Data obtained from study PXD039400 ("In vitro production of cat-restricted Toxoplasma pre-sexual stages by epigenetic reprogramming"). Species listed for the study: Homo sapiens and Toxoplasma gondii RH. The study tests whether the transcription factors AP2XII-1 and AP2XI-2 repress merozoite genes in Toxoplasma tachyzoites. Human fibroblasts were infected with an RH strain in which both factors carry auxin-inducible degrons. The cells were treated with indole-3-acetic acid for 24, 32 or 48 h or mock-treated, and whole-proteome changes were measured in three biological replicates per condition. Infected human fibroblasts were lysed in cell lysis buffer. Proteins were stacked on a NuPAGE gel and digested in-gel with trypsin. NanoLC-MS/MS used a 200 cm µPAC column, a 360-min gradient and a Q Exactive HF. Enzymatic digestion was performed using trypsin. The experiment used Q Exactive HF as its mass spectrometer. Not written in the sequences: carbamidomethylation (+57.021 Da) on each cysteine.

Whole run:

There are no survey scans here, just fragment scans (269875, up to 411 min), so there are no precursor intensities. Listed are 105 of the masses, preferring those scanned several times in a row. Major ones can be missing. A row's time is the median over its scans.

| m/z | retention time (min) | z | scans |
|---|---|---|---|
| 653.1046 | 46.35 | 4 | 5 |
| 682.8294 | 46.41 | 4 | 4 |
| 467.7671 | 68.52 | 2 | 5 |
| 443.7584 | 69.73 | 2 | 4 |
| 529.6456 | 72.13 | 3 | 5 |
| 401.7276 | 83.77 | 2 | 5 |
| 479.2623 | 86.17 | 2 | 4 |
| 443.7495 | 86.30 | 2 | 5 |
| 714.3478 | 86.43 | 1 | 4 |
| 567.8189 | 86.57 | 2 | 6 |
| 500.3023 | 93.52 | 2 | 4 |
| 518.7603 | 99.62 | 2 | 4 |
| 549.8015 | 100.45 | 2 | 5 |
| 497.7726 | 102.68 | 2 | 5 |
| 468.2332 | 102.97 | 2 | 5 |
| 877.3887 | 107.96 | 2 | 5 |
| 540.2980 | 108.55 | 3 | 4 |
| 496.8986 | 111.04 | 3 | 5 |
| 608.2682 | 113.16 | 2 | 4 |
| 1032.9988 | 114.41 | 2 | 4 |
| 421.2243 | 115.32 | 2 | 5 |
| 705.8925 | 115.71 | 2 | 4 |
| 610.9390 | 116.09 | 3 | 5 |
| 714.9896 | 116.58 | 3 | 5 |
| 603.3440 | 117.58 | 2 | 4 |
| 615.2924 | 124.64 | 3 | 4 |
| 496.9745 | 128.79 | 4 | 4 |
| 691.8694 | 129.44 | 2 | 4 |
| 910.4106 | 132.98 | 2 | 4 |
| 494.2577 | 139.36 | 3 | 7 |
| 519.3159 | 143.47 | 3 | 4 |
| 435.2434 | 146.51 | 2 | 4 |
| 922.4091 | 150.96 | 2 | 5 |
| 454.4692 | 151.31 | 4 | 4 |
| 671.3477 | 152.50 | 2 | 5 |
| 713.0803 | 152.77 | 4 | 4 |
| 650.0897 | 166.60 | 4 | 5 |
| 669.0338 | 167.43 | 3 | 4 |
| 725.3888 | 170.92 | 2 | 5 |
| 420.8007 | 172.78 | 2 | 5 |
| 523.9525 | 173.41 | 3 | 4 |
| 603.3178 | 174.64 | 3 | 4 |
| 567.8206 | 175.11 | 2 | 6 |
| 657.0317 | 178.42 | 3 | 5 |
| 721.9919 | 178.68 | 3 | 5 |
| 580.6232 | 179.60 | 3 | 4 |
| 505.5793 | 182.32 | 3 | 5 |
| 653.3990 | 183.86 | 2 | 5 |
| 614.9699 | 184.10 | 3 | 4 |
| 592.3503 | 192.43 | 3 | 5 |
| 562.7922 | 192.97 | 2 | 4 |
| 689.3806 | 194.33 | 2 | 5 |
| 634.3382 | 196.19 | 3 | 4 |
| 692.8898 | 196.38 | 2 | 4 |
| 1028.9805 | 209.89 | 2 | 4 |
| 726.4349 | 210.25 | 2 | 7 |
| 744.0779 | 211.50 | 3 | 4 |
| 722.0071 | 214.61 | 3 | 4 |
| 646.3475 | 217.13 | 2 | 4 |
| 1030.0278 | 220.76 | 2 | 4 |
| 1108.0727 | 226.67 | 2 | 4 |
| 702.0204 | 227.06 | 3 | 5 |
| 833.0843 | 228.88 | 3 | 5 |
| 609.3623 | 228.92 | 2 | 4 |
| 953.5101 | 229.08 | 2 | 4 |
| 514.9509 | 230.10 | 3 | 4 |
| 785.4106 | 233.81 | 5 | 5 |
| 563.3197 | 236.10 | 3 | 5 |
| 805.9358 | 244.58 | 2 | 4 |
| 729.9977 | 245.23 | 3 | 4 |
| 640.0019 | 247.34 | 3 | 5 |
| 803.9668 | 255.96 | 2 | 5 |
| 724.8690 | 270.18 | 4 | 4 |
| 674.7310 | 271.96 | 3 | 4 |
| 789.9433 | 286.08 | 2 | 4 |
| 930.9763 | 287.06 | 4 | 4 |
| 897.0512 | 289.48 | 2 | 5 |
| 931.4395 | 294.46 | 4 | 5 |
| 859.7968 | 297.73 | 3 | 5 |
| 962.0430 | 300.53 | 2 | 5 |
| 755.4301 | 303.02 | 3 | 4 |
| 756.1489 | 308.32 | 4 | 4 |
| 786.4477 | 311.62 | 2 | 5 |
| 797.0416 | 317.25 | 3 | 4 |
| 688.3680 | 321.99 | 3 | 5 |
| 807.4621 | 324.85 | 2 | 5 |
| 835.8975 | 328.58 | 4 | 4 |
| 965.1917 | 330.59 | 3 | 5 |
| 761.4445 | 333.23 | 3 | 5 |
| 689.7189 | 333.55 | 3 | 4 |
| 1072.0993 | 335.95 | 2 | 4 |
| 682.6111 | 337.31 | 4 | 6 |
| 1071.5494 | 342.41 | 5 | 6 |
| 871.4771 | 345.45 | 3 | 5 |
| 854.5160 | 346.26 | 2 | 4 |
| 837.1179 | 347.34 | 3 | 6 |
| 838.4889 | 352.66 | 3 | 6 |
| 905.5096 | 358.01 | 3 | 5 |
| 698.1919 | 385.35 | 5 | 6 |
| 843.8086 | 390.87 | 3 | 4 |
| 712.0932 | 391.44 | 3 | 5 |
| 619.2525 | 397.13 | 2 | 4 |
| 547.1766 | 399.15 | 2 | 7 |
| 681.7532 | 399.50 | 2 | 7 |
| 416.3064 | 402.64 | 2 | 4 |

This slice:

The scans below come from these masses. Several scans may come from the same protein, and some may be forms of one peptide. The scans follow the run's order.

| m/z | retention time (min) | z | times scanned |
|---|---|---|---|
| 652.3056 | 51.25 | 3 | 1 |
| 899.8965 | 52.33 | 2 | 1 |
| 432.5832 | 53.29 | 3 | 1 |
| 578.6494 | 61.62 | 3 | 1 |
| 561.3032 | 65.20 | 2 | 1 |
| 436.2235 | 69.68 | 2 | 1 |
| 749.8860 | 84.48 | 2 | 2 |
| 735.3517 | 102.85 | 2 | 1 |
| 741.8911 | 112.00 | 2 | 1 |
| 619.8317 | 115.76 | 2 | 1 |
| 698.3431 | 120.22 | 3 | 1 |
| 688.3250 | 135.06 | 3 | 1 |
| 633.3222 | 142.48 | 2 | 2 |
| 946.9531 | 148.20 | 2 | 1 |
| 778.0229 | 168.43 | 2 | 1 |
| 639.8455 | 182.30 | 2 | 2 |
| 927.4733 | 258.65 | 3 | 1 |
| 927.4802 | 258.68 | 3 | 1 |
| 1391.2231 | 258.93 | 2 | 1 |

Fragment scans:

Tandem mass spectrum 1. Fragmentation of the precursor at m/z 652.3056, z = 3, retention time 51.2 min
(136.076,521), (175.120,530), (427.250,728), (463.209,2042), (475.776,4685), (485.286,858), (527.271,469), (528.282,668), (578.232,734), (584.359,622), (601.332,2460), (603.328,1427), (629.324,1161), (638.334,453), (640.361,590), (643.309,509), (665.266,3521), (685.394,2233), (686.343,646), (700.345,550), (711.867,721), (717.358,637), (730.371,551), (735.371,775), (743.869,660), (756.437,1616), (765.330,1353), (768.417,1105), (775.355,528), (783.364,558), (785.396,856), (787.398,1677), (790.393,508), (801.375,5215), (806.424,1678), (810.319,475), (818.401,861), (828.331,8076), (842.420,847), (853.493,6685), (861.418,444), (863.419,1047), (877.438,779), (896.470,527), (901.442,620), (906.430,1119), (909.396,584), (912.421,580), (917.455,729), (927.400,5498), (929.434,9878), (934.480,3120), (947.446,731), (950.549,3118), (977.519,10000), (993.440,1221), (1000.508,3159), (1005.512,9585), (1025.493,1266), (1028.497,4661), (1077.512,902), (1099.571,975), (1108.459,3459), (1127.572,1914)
Candidate: RIEETGDQVVYSDGCAR
ID confidence: confident
Peak assignments: b8 929.434 | y7 828.331 | y8 927.400 | b7 801.375 | b9 1028.497 | y6 665.266 | a9 1000.508 | a5 601.332 | y4 463.209 | b10 1127.572 | b5 629.324 | a10 1099.571 | y5 578.232 | b4 528.282 | b6 686.343 | a8 901.442 | y8-H2O 909.396 | b7-H2O 783.364 | y1 175.120 | b14++ 775.355 | imm Y 136.076 | y7-H2O 810.319

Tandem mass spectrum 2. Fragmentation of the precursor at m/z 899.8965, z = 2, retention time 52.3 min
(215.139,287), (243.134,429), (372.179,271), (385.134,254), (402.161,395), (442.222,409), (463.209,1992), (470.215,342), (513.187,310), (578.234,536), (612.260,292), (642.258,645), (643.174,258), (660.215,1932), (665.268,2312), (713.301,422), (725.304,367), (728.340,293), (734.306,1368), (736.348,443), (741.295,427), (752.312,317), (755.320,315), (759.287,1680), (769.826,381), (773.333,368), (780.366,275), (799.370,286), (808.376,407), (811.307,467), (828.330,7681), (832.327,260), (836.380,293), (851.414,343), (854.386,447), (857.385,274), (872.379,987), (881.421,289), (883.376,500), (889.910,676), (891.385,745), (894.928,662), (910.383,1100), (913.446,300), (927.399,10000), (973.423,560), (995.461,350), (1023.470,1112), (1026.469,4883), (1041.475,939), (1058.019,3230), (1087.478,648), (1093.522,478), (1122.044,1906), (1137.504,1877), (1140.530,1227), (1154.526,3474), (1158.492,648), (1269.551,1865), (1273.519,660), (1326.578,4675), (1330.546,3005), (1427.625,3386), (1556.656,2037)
Relative to scan 1, the neutral mass is about 156.12 Da lighter. The peaks in common include that scan's y4, y5, y6, y7 and y8. Shifted by that mass: that scan's b8 to 773.333 (b7 here).
Candidate: IEETGDQVVYSDGCAR
ID confidence: fairly confident
Peak assignments: y8 927.399 | y7 828.330 | y9 1026.469 | y12 1326.578 | y10 1154.526 | y13 1427.625 | y6 665.268 | y14 1556.656 | y4 463.209 | y10-NH3 1137.504 | y11 1269.551 | parent-NH3++ 891.385 | y5 578.234 | y7-NH3 811.307 | b8-H2O 854.386 | b2 243.134 | internal-TGDQ 402.161 | y14-H2O++ 769.826 | b7 773.333 | b7-H2O 755.320 | a2 215.139 | b3 372.179

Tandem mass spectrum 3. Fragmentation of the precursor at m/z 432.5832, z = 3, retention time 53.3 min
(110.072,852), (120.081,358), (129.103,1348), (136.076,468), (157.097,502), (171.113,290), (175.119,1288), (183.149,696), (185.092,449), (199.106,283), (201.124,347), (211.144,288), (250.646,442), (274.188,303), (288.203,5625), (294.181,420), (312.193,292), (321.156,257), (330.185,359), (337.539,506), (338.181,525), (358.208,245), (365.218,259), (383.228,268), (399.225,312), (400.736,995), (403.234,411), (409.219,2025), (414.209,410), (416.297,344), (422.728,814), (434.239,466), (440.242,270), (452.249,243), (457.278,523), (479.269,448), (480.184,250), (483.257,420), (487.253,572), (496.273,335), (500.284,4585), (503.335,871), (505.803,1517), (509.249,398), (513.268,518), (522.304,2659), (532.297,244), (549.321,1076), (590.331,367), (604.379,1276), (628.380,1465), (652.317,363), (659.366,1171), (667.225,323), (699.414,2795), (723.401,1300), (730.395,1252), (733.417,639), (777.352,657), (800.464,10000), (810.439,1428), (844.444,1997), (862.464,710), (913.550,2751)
Candidate: TPSPITAKPDIR
ID confidence: confident
Peak assignments: y7 800.464 | y2 288.203 | y4 500.284 | y6 699.414 | y8 913.550 | y9++ 505.803 | y5 628.380 | y1 175.119 | y10++ 549.321 | y7++ 400.736 | internal-PI-CO 183.149 | y8++ 457.278 | y9+++ 337.539 | internal-PS-CO 157.097 | internal-PS 185.092 | y4++ 250.646 | internal-PIT-H2O 294.181 | y4-NH3 483.257 | y3 403.234 | b5 496.273 | internal-SPIT 399.225 | internal-PIT 312.193 | a2 171.113 | internal-PI 211.144 | b2 199.106 | internal-PITA 383.228
Likely interfering peptide: NWEEETSLKR (3+), giving y3 416.297 | y4 503.335 | y5 604.379 | y6 733.417 | y7 862.464

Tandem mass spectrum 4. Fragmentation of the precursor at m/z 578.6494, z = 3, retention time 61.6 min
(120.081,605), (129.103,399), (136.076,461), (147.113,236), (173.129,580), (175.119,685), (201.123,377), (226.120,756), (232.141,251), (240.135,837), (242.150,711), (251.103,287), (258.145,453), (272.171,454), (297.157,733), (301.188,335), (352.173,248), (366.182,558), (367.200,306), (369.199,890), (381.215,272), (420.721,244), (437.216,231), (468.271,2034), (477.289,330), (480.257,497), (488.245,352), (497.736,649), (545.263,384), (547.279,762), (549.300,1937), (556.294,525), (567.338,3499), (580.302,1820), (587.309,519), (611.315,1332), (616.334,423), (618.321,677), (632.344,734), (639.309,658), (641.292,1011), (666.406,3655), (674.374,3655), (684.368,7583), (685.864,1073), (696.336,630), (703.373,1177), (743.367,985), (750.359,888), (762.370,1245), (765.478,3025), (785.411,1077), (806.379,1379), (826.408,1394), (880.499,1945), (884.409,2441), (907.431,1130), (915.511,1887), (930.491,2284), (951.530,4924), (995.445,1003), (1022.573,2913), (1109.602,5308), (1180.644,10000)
Candidate: no reliable match

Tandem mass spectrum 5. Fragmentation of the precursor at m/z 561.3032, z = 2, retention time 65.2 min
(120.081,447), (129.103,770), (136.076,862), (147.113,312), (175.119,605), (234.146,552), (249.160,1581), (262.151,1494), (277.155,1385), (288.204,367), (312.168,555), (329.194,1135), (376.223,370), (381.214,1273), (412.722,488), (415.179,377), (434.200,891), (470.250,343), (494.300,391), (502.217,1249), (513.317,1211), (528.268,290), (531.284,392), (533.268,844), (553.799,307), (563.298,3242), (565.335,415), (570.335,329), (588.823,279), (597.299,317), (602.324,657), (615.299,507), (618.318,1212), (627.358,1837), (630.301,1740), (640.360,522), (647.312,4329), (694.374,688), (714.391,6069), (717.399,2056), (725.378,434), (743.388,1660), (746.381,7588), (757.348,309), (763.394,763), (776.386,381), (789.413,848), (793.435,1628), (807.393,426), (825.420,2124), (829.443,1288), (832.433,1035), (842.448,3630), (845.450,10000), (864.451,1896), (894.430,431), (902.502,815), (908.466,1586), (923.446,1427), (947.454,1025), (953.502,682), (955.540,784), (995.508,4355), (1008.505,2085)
Candidate: LYVVNVGDSR
ID confidence: confident
Peak assignments: y8 845.450 | y7 746.381 | y6 647.312 | b8-H2O 842.448 | y9 1008.505 | a2 249.160 | y2 262.151 | b2 277.155 | y4 434.200 | imm Y 136.076 | y5 533.268 | y1 175.119 | b3 376.223

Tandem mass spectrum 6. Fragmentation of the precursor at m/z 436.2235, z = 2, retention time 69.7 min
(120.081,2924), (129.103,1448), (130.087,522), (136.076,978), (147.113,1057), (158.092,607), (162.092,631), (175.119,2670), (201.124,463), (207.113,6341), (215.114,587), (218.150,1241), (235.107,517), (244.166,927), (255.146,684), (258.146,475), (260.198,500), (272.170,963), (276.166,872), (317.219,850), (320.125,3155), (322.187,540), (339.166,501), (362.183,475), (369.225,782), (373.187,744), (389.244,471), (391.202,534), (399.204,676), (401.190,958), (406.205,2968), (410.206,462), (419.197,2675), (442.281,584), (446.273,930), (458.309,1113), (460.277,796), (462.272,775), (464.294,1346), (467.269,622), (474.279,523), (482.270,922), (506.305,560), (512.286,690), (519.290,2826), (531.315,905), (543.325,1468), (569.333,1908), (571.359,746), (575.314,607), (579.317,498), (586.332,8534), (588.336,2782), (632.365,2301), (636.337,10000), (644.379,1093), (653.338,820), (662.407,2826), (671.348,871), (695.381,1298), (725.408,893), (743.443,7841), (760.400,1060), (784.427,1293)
Candidate: SFGDFVAK with an M+1 precursor
ID confidence: confident
Peak assignments: y6 636.337 | a2 207.113 | internal-FGD 320.125 | imm F 120.081 | internal-GDFV 419.197 | y1-H2O 129.103 | y2 218.150 | y1 147.113 | y3 317.219 | y1-NH3 130.087 | b2 235.107 | y5 579.317 | y2-NH3 201.124

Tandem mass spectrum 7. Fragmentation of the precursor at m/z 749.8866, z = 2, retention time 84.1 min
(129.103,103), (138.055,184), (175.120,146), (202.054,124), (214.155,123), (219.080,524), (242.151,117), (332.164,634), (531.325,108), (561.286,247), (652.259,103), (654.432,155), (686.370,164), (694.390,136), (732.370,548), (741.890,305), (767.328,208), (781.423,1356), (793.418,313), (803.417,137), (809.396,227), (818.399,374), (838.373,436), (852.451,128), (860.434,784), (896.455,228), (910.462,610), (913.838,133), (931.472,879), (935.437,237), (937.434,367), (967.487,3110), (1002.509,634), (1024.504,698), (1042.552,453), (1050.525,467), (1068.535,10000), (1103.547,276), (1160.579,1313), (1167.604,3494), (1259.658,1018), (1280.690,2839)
Candidate: AM[+15.9949]LVTGESYAALTR
ID confidence: confident
Peak assignments: y10 1068.535 | y11 1167.604 | y9 967.487 | y12 1280.690 | y7 781.423 | b3 332.164 | y8 910.462 | b2 219.080 | y10-H2O 1050.525 | y1 175.120 | y6 694.390 | y5 531.325

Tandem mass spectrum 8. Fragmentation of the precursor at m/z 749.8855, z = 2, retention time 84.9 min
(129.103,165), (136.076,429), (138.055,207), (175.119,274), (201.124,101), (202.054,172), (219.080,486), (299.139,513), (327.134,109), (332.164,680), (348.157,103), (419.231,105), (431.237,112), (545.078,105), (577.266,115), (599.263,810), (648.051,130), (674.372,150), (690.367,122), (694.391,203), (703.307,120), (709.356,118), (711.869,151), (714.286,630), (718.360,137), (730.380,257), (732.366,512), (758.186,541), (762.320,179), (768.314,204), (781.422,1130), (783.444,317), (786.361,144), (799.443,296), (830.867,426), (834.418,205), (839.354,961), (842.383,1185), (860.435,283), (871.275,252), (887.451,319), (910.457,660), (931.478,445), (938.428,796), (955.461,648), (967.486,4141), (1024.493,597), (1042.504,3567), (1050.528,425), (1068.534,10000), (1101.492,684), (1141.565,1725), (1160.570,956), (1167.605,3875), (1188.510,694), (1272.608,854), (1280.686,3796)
Same precursor as scan 7. Recurring here: that scan's y1, y6, y7, y8, y9, y10, y11 and y12.
Candidate: AM[+15.9949]LVTGESYAALTR
ID confidence: confident
Peak assignments: y10 1068.534 | y9 967.486 | y11 1167.605 | y12 1280.686 | y7 781.422 | b3 332.164 | y8 910.457 | b2 219.080 | imm Y 136.076 | y10-H2O 1050.528 | y1 175.119 | y6 694.391 | b4 431.237 | internal-YAAL 419.231 | internal-VT 201.124
Likely interfering peptide: YYTSASGDEMVSLKDYCTR (3+), giving b2 327.134 | y4 599.263 | y5 714.286 | y6 842.383 | y8 1042.504 | y9 1141.565 | y10 1272.608

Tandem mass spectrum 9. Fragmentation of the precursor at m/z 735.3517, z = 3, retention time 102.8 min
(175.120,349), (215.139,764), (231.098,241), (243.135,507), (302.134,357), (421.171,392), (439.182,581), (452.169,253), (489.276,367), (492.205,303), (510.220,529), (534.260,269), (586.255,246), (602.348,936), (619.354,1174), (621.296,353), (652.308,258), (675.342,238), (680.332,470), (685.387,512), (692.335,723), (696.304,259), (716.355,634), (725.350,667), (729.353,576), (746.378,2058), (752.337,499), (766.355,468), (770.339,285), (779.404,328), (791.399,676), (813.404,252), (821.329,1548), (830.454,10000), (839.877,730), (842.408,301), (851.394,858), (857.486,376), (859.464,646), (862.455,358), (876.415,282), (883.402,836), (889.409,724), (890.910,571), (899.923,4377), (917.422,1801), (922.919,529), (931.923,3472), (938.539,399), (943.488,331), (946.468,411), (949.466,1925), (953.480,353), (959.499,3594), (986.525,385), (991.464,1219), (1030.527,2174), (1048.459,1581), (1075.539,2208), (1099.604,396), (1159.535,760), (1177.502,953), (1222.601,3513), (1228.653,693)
Candidate: EIVPSM[+15.9949]DGHFDTIQELNSR
ID confidence: confident
Peak assignments: y16-CH4SO++ 899.923 | y10 1222.601 | y16++ 931.923 | y9 1075.539 | y6 746.378 | y15-CH4SO++ 851.394 | y15++ 883.402 | a2 215.139 | y14++ 839.877 | y18+++ 692.335 | y7 859.464 | parent-H2O+++ 729.353 | y16-H2O++ 922.919 | b2 243.135 | y11++ 680.332 | y13++ 766.355 | y4 489.276 | y1 175.120 | y8-NH3 943.488 | b7-H2O 770.339
Likely interfering peptide: NREDAPSFLEGGLGDDETER (3+), giving b5 586.255 | y7 821.329 | y10 1048.459 | b10 1159.535 | y11 1177.502

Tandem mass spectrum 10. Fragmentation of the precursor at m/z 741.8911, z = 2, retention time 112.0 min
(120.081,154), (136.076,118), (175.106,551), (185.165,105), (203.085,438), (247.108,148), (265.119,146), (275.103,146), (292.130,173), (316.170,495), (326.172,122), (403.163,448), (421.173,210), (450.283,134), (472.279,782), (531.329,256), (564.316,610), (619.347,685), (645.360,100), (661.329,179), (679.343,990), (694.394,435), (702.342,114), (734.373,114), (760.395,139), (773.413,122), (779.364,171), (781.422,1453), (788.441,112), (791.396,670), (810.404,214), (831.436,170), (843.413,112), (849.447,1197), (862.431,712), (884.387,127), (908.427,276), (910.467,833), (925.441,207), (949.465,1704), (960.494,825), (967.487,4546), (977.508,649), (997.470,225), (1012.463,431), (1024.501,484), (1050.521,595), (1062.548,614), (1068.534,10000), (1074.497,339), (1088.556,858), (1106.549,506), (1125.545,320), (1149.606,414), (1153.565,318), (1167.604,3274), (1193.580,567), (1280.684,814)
Against scan 8, this peptide measures about 15.99 Da lighter. Recurring here: scan 8's y6, y7, y8, y9, y10, y11 and y12. Moved by the same mass: that scan's b2 to 203.085, b3 to 316.170.
Candidate: AMLVTGESYAALTR
ID confidence: fairly confident
Peak assignments: y10 1068.534 | y9 967.487 | y11 1167.604 | y7 781.422 | y8 910.467 | y12 1280.684 | y10-H2O 1050.521 | b3 316.170 | b2 203.085 | y6 694.394 | y5 531.329 | imm Y 136.076
Likely interfering peptide: EYQISAGDFPEVK (2+), giving b3 421.173 | y4 472.279 | y5 619.347 | y6 734.373 | y7 791.396 | y8 862.431 | y9 949.465 | y10 1062.548

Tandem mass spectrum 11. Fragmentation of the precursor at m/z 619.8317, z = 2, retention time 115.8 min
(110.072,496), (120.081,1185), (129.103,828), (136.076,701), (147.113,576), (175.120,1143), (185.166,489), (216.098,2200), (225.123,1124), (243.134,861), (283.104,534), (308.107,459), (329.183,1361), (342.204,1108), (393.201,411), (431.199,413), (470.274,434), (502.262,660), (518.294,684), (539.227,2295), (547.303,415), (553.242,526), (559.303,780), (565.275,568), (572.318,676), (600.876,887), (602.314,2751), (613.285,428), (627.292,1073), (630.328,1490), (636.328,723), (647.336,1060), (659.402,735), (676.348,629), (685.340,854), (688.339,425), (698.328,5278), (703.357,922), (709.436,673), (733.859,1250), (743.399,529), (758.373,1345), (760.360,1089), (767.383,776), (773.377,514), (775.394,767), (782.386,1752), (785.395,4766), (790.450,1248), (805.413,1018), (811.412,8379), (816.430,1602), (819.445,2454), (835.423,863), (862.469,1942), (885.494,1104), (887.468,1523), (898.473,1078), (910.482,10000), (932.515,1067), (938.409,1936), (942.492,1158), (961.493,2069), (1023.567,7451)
Candidate: SQIVIAAW[+31.9898]YR
ID confidence: fairly confident
Peak assignments: y7 910.482 | y6 811.412 | y8 1023.567 | y5 698.328 | y3-NH3 539.227 | b2 216.098 | b3 329.183 | y1 175.120 | y4 627.292 | imm Y 136.076

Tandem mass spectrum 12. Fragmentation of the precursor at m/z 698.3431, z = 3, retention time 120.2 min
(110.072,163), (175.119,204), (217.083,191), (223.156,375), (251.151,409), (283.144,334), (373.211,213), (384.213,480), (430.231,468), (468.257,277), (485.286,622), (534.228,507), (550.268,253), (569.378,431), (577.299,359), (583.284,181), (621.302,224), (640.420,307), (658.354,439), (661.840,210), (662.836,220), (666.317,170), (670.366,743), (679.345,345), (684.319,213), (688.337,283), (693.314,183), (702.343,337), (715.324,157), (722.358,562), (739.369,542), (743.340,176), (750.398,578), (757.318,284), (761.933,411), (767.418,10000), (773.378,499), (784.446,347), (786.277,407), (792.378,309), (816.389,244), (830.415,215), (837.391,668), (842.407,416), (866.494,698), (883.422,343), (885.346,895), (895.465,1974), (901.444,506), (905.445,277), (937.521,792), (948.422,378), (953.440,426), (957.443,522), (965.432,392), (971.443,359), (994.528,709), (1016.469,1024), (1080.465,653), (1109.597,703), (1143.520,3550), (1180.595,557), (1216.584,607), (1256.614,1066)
Candidate: YFEDACVVTAAVPGQPNVR
ID confidence: confident
Peak assignments: y7 767.418 | b7 885.346 | y9 937.521 | y6 670.366 | y11 1109.597 | y8 866.494 | y4 485.286 | y7-NH3 750.398 | y7++ 384.213 | b6 786.277 | a2 283.144 | y4-NH3 468.257 | y1 175.119
Likely interfering peptide: HLWDYTFGPEK (2+), giving b2 251.151 | y3 373.211 | y4 430.231 | y5 577.299 | b5 715.324

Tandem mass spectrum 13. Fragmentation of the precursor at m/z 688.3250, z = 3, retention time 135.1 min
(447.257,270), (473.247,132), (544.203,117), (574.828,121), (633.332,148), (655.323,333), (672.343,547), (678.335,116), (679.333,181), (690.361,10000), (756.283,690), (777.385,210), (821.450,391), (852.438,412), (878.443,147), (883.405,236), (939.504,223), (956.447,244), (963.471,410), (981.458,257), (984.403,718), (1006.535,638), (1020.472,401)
Candidate: unknown

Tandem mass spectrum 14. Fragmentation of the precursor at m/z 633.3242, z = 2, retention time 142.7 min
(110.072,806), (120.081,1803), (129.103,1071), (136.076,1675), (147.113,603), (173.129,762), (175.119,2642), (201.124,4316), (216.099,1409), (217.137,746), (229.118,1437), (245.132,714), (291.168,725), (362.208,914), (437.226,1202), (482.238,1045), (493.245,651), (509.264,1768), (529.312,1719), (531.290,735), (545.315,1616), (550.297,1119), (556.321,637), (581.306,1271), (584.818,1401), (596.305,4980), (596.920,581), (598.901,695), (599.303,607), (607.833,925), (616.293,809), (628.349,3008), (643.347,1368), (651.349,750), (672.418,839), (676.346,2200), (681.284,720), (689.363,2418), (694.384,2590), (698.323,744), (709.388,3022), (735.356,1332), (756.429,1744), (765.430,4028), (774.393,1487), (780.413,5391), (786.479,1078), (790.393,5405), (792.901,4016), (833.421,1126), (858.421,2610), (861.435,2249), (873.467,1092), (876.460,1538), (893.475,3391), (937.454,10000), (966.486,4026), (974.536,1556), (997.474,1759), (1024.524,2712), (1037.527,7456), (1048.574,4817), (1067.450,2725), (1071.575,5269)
Candidate: DIAGEAISFASGK
ID confidence: confident
Peak assignments: y11 1037.527 | y8 780.413 | y6 596.305 | a2 201.124 | y10 966.486 | y7 709.388 | imm F 120.081 | y5 509.264 | b2 229.118 | internal-ASG 216.099 | y1-H2O 129.103 | y4 362.208 | y3 291.168 | y1 147.113

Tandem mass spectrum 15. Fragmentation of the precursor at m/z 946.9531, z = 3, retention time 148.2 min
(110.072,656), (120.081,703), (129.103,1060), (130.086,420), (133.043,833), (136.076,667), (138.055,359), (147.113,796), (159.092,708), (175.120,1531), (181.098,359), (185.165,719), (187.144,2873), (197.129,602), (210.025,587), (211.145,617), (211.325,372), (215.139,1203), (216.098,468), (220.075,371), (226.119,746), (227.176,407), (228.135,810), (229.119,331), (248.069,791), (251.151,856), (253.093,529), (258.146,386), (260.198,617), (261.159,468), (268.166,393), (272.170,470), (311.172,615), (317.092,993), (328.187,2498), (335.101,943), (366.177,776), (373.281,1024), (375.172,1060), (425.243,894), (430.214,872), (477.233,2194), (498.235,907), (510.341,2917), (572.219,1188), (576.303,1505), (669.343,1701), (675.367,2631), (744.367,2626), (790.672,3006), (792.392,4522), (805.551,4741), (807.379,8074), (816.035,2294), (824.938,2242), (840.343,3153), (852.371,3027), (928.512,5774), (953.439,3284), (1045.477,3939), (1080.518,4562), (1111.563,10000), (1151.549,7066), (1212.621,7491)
Candidate: unassigned

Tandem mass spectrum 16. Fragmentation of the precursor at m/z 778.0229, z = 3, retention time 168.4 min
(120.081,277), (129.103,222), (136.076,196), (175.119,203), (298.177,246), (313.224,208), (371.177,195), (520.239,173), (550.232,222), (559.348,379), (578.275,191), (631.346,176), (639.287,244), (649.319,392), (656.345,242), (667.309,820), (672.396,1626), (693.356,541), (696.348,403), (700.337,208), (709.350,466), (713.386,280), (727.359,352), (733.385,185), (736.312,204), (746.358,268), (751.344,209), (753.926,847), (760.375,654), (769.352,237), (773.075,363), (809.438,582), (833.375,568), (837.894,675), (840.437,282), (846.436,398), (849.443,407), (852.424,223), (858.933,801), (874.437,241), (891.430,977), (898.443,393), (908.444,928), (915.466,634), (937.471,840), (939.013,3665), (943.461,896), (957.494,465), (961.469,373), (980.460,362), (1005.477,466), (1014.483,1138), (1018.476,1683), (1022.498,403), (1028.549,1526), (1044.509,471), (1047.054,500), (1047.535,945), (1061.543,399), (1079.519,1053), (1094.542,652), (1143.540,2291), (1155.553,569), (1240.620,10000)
Candidate: EM[+15.9949]EHYFSQGLSVQLFNDGSK
ID confidence: tentative
Peak assignments: y8-NH3 891.430 | y8 908.444 | y6 667.309 | y10 1094.542 | b14++ 833.375 | imm F 120.081 | y1-H2O 129.103 | imm Y 136.076 | y5 520.239

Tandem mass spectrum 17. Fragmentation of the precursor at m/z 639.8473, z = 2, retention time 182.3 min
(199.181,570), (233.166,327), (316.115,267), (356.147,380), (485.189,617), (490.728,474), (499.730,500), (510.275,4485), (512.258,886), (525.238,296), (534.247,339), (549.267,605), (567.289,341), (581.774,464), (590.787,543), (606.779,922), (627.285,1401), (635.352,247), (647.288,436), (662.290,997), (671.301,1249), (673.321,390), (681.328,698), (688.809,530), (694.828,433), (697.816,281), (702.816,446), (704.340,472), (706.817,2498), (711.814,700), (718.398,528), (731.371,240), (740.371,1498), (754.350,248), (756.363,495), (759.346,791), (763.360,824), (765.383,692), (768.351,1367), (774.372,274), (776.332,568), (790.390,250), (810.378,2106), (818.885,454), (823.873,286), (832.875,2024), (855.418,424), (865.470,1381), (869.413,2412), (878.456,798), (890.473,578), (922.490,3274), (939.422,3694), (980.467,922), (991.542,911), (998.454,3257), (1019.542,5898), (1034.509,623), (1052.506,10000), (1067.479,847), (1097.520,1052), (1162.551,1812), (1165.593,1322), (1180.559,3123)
Candidate: LLLEENWSFK
ID confidence: fairly confident
Peak assignments: y8 1052.506 | y7 939.422 | y6 810.378 | y9 1165.593 | y5 681.328 | y8-H2O 1034.509 | a2 199.181 | y4 567.289

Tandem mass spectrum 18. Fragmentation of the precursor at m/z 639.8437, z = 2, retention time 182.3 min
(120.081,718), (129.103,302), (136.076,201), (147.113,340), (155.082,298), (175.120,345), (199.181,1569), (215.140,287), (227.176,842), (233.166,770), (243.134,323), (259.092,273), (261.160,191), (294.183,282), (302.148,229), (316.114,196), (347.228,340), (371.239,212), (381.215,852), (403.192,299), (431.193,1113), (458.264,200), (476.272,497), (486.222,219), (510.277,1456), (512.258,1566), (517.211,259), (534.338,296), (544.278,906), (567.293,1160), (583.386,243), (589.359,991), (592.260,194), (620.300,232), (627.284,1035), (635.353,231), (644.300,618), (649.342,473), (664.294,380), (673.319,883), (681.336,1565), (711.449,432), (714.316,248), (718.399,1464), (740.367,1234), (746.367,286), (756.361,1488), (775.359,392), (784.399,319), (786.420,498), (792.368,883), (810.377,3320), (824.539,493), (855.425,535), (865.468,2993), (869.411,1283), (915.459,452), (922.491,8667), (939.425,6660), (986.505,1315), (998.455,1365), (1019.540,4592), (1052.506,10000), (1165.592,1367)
Same precursor as scan 17 and at about the same time. The peaks in common include scan 17's y4, y5, y6, y7, y8 and y9.
Candidate: LLLEENWSFK
ID confidence: confident
Peak assignments: y8 1052.506 | y7 939.425 | y6 810.377 | a2 199.181 | y5 681.336 | y9 1165.592 | y4 567.293 | y6-H2O 792.368 | y3 381.215 | b2 227.176 | imm F 120.081 | y1 147.113 | internal-LE 243.134 | y1-H2O 129.103 | internal-LE-CO 215.140 | y2 294.183 | internal-EE 259.092 | internal-LEEN 486.222

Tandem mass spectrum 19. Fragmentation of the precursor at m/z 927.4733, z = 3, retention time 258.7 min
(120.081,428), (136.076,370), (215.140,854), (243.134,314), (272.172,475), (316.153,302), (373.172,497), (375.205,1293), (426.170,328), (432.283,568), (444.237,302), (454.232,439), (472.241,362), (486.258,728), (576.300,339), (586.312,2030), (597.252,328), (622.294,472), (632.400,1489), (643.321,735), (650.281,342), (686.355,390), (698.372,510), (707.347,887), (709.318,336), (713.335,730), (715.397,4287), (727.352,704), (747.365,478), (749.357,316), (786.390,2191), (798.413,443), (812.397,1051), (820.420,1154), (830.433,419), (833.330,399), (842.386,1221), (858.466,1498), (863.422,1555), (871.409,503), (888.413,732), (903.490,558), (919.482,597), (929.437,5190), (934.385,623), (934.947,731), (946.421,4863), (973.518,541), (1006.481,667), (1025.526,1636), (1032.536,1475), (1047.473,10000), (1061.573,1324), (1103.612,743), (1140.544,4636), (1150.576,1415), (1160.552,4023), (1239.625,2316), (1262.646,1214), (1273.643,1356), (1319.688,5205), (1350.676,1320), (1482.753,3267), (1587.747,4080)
Candidate: ISDVAVCLLQQAYGGGSSDNITVLATK
ID confidence: fairly confident
Peak assignments: y14 1319.688 | y15 1482.753 | y6 632.400 | y10 1061.573 | b5 486.258 | b7-H2O 727.352 | y4 432.283 | imm Y 136.076 | b3 316.153

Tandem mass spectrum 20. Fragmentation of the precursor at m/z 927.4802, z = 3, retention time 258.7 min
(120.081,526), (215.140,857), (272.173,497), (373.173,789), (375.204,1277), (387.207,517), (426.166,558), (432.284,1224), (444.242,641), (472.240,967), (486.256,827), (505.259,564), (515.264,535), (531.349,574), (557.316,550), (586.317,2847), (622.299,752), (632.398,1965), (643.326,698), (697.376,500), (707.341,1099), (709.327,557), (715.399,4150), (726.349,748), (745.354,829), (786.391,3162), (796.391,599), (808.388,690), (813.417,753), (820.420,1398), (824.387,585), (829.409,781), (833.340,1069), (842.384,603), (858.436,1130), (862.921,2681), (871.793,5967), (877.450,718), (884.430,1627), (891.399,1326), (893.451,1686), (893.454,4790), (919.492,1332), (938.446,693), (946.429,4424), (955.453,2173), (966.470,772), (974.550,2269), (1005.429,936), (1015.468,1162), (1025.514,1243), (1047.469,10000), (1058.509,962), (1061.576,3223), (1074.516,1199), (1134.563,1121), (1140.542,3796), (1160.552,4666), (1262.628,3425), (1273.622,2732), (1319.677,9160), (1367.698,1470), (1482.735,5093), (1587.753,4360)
Same precursor as scan 19 and at about the same time. Shared peaks include scan 19's b5, y4, y6, y10, y14 and y15.
Candidate: ISDVAVCLLQQAYGGGSSDNITVLATK
ID confidence: fairly confident
Peak assignments: y14 1319.677 | y15 1482.735 | y10 1061.576 | y9 974.550 | y6 632.398 | y4 432.284 | b8 858.436 | b7 745.354 | b5 486.256 | internal-SDVA 373.173 | y5 531.349 | internal-CLLQ 515.264 | internal-CLL 387.207

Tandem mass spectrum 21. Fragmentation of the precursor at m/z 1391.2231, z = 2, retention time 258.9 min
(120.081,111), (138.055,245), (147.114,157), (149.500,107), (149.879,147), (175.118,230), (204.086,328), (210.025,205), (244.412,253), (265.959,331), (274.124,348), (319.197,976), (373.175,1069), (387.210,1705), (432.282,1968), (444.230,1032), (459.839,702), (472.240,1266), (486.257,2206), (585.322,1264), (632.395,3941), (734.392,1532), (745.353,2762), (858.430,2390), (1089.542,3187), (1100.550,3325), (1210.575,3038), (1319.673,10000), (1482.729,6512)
Candidate: ISDVAVCLLQQAYGGGSSDNITVLATK with an M+1 precursor
ID confidence: fairly confident
Peak assignments: y14 1319.673 | y15 1482.729 | y6 632.395 | y21-H2O++ 1089.542 | b7 745.353 | b8 858.430 | b5 486.257 | y4 432.282 | b6 585.322 | y3 319.197 | internal-CL 274.124 | y1 147.114

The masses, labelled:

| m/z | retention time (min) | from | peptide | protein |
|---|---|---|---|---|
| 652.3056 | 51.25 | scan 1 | RIEETGDQVVYSDGCAR | Protein phosphatase 2C, putative (A0A0F7UUX5) |
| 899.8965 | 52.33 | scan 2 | IEETGDQVVYSDGCAR | Protein phosphatase 2C, putative (A0A0F7UUX5) |
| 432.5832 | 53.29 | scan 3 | TPSPITAKPDIR | Protein phosphatase 2C, putative (A0A0F7UUX5) |
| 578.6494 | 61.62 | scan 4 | unassigned | - |
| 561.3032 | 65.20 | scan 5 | LYVVNVGDSR | Protein phosphatase 2C, putative (A0A0F7UUX5) |
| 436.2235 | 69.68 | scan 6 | SFGDFVAK with an M+1 precursor | Protein phosphatase 2C, putative (A0A0F7UUX5) |
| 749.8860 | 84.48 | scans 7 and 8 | AM[+15.9949]LVTGESYAALTR | Protein phosphatase 2C, putative (A0A0F7UUX5) |
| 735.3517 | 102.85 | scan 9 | EIVPSM[+15.9949]DGHFDTIQELNSR | Protein phosphatase 2C, putative (A0A0F7UUX5) |
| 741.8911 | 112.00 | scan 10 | AMLVTGESYAALTR | Protein phosphatase 2C, putative (A0A0F7UUX5) |
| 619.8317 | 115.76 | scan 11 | SQIVIAAW[+31.9898]YR | MYO1B |
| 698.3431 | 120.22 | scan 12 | YFEDACVVTAAVPGQPNVR | Protein phosphatase 2C, putative (A0A0F7UUX5) |
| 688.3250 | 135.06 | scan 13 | unassigned | - |
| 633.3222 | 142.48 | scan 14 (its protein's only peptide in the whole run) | DIAGEAISFASGK | PPP2R3A (rests on one peptide) |
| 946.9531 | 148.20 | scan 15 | unassigned | - |
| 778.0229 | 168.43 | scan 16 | EM[+15.9949]EHYFSQGLSVQLFNDGSK (only a guess) | PGM3, if the peptide is right |
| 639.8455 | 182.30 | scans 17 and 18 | LLLEENWSFK | Protein phosphatase 2C, putative (A0A0F7UUX5) |
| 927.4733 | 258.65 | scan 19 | ISDVAVCLLQQAYGGGSSDNITVLATK | Protein phosphatase 2C, putative (A0A0F7UUX5) |
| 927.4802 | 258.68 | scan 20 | ISDVAVCLLQQAYGGGSSDNITVLATK | Protein phosphatase 2C, putative (A0A0F7UUX5) |
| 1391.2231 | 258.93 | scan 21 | ISDVAVCLLQQAYGGGSSDNITVLATK with an M+1 precursor | Protein phosphatase 2C, putative (A0A0F7UUX5) |

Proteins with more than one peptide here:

- Scans 1, 2, 3, 5, 6, 7, 8, 9, 10, 12, 17, 18, 19, 20 and 21: 10 peptides of Protein phosphatase 2C, putative (BN1205_047785, A0A0F7UUX5, Toxoplasma gondii). These scans cover residues 72-90, 168-186, 207-230, 242-258, 267-274, 278-289, 330-356 and 383-392 of its 404 residues.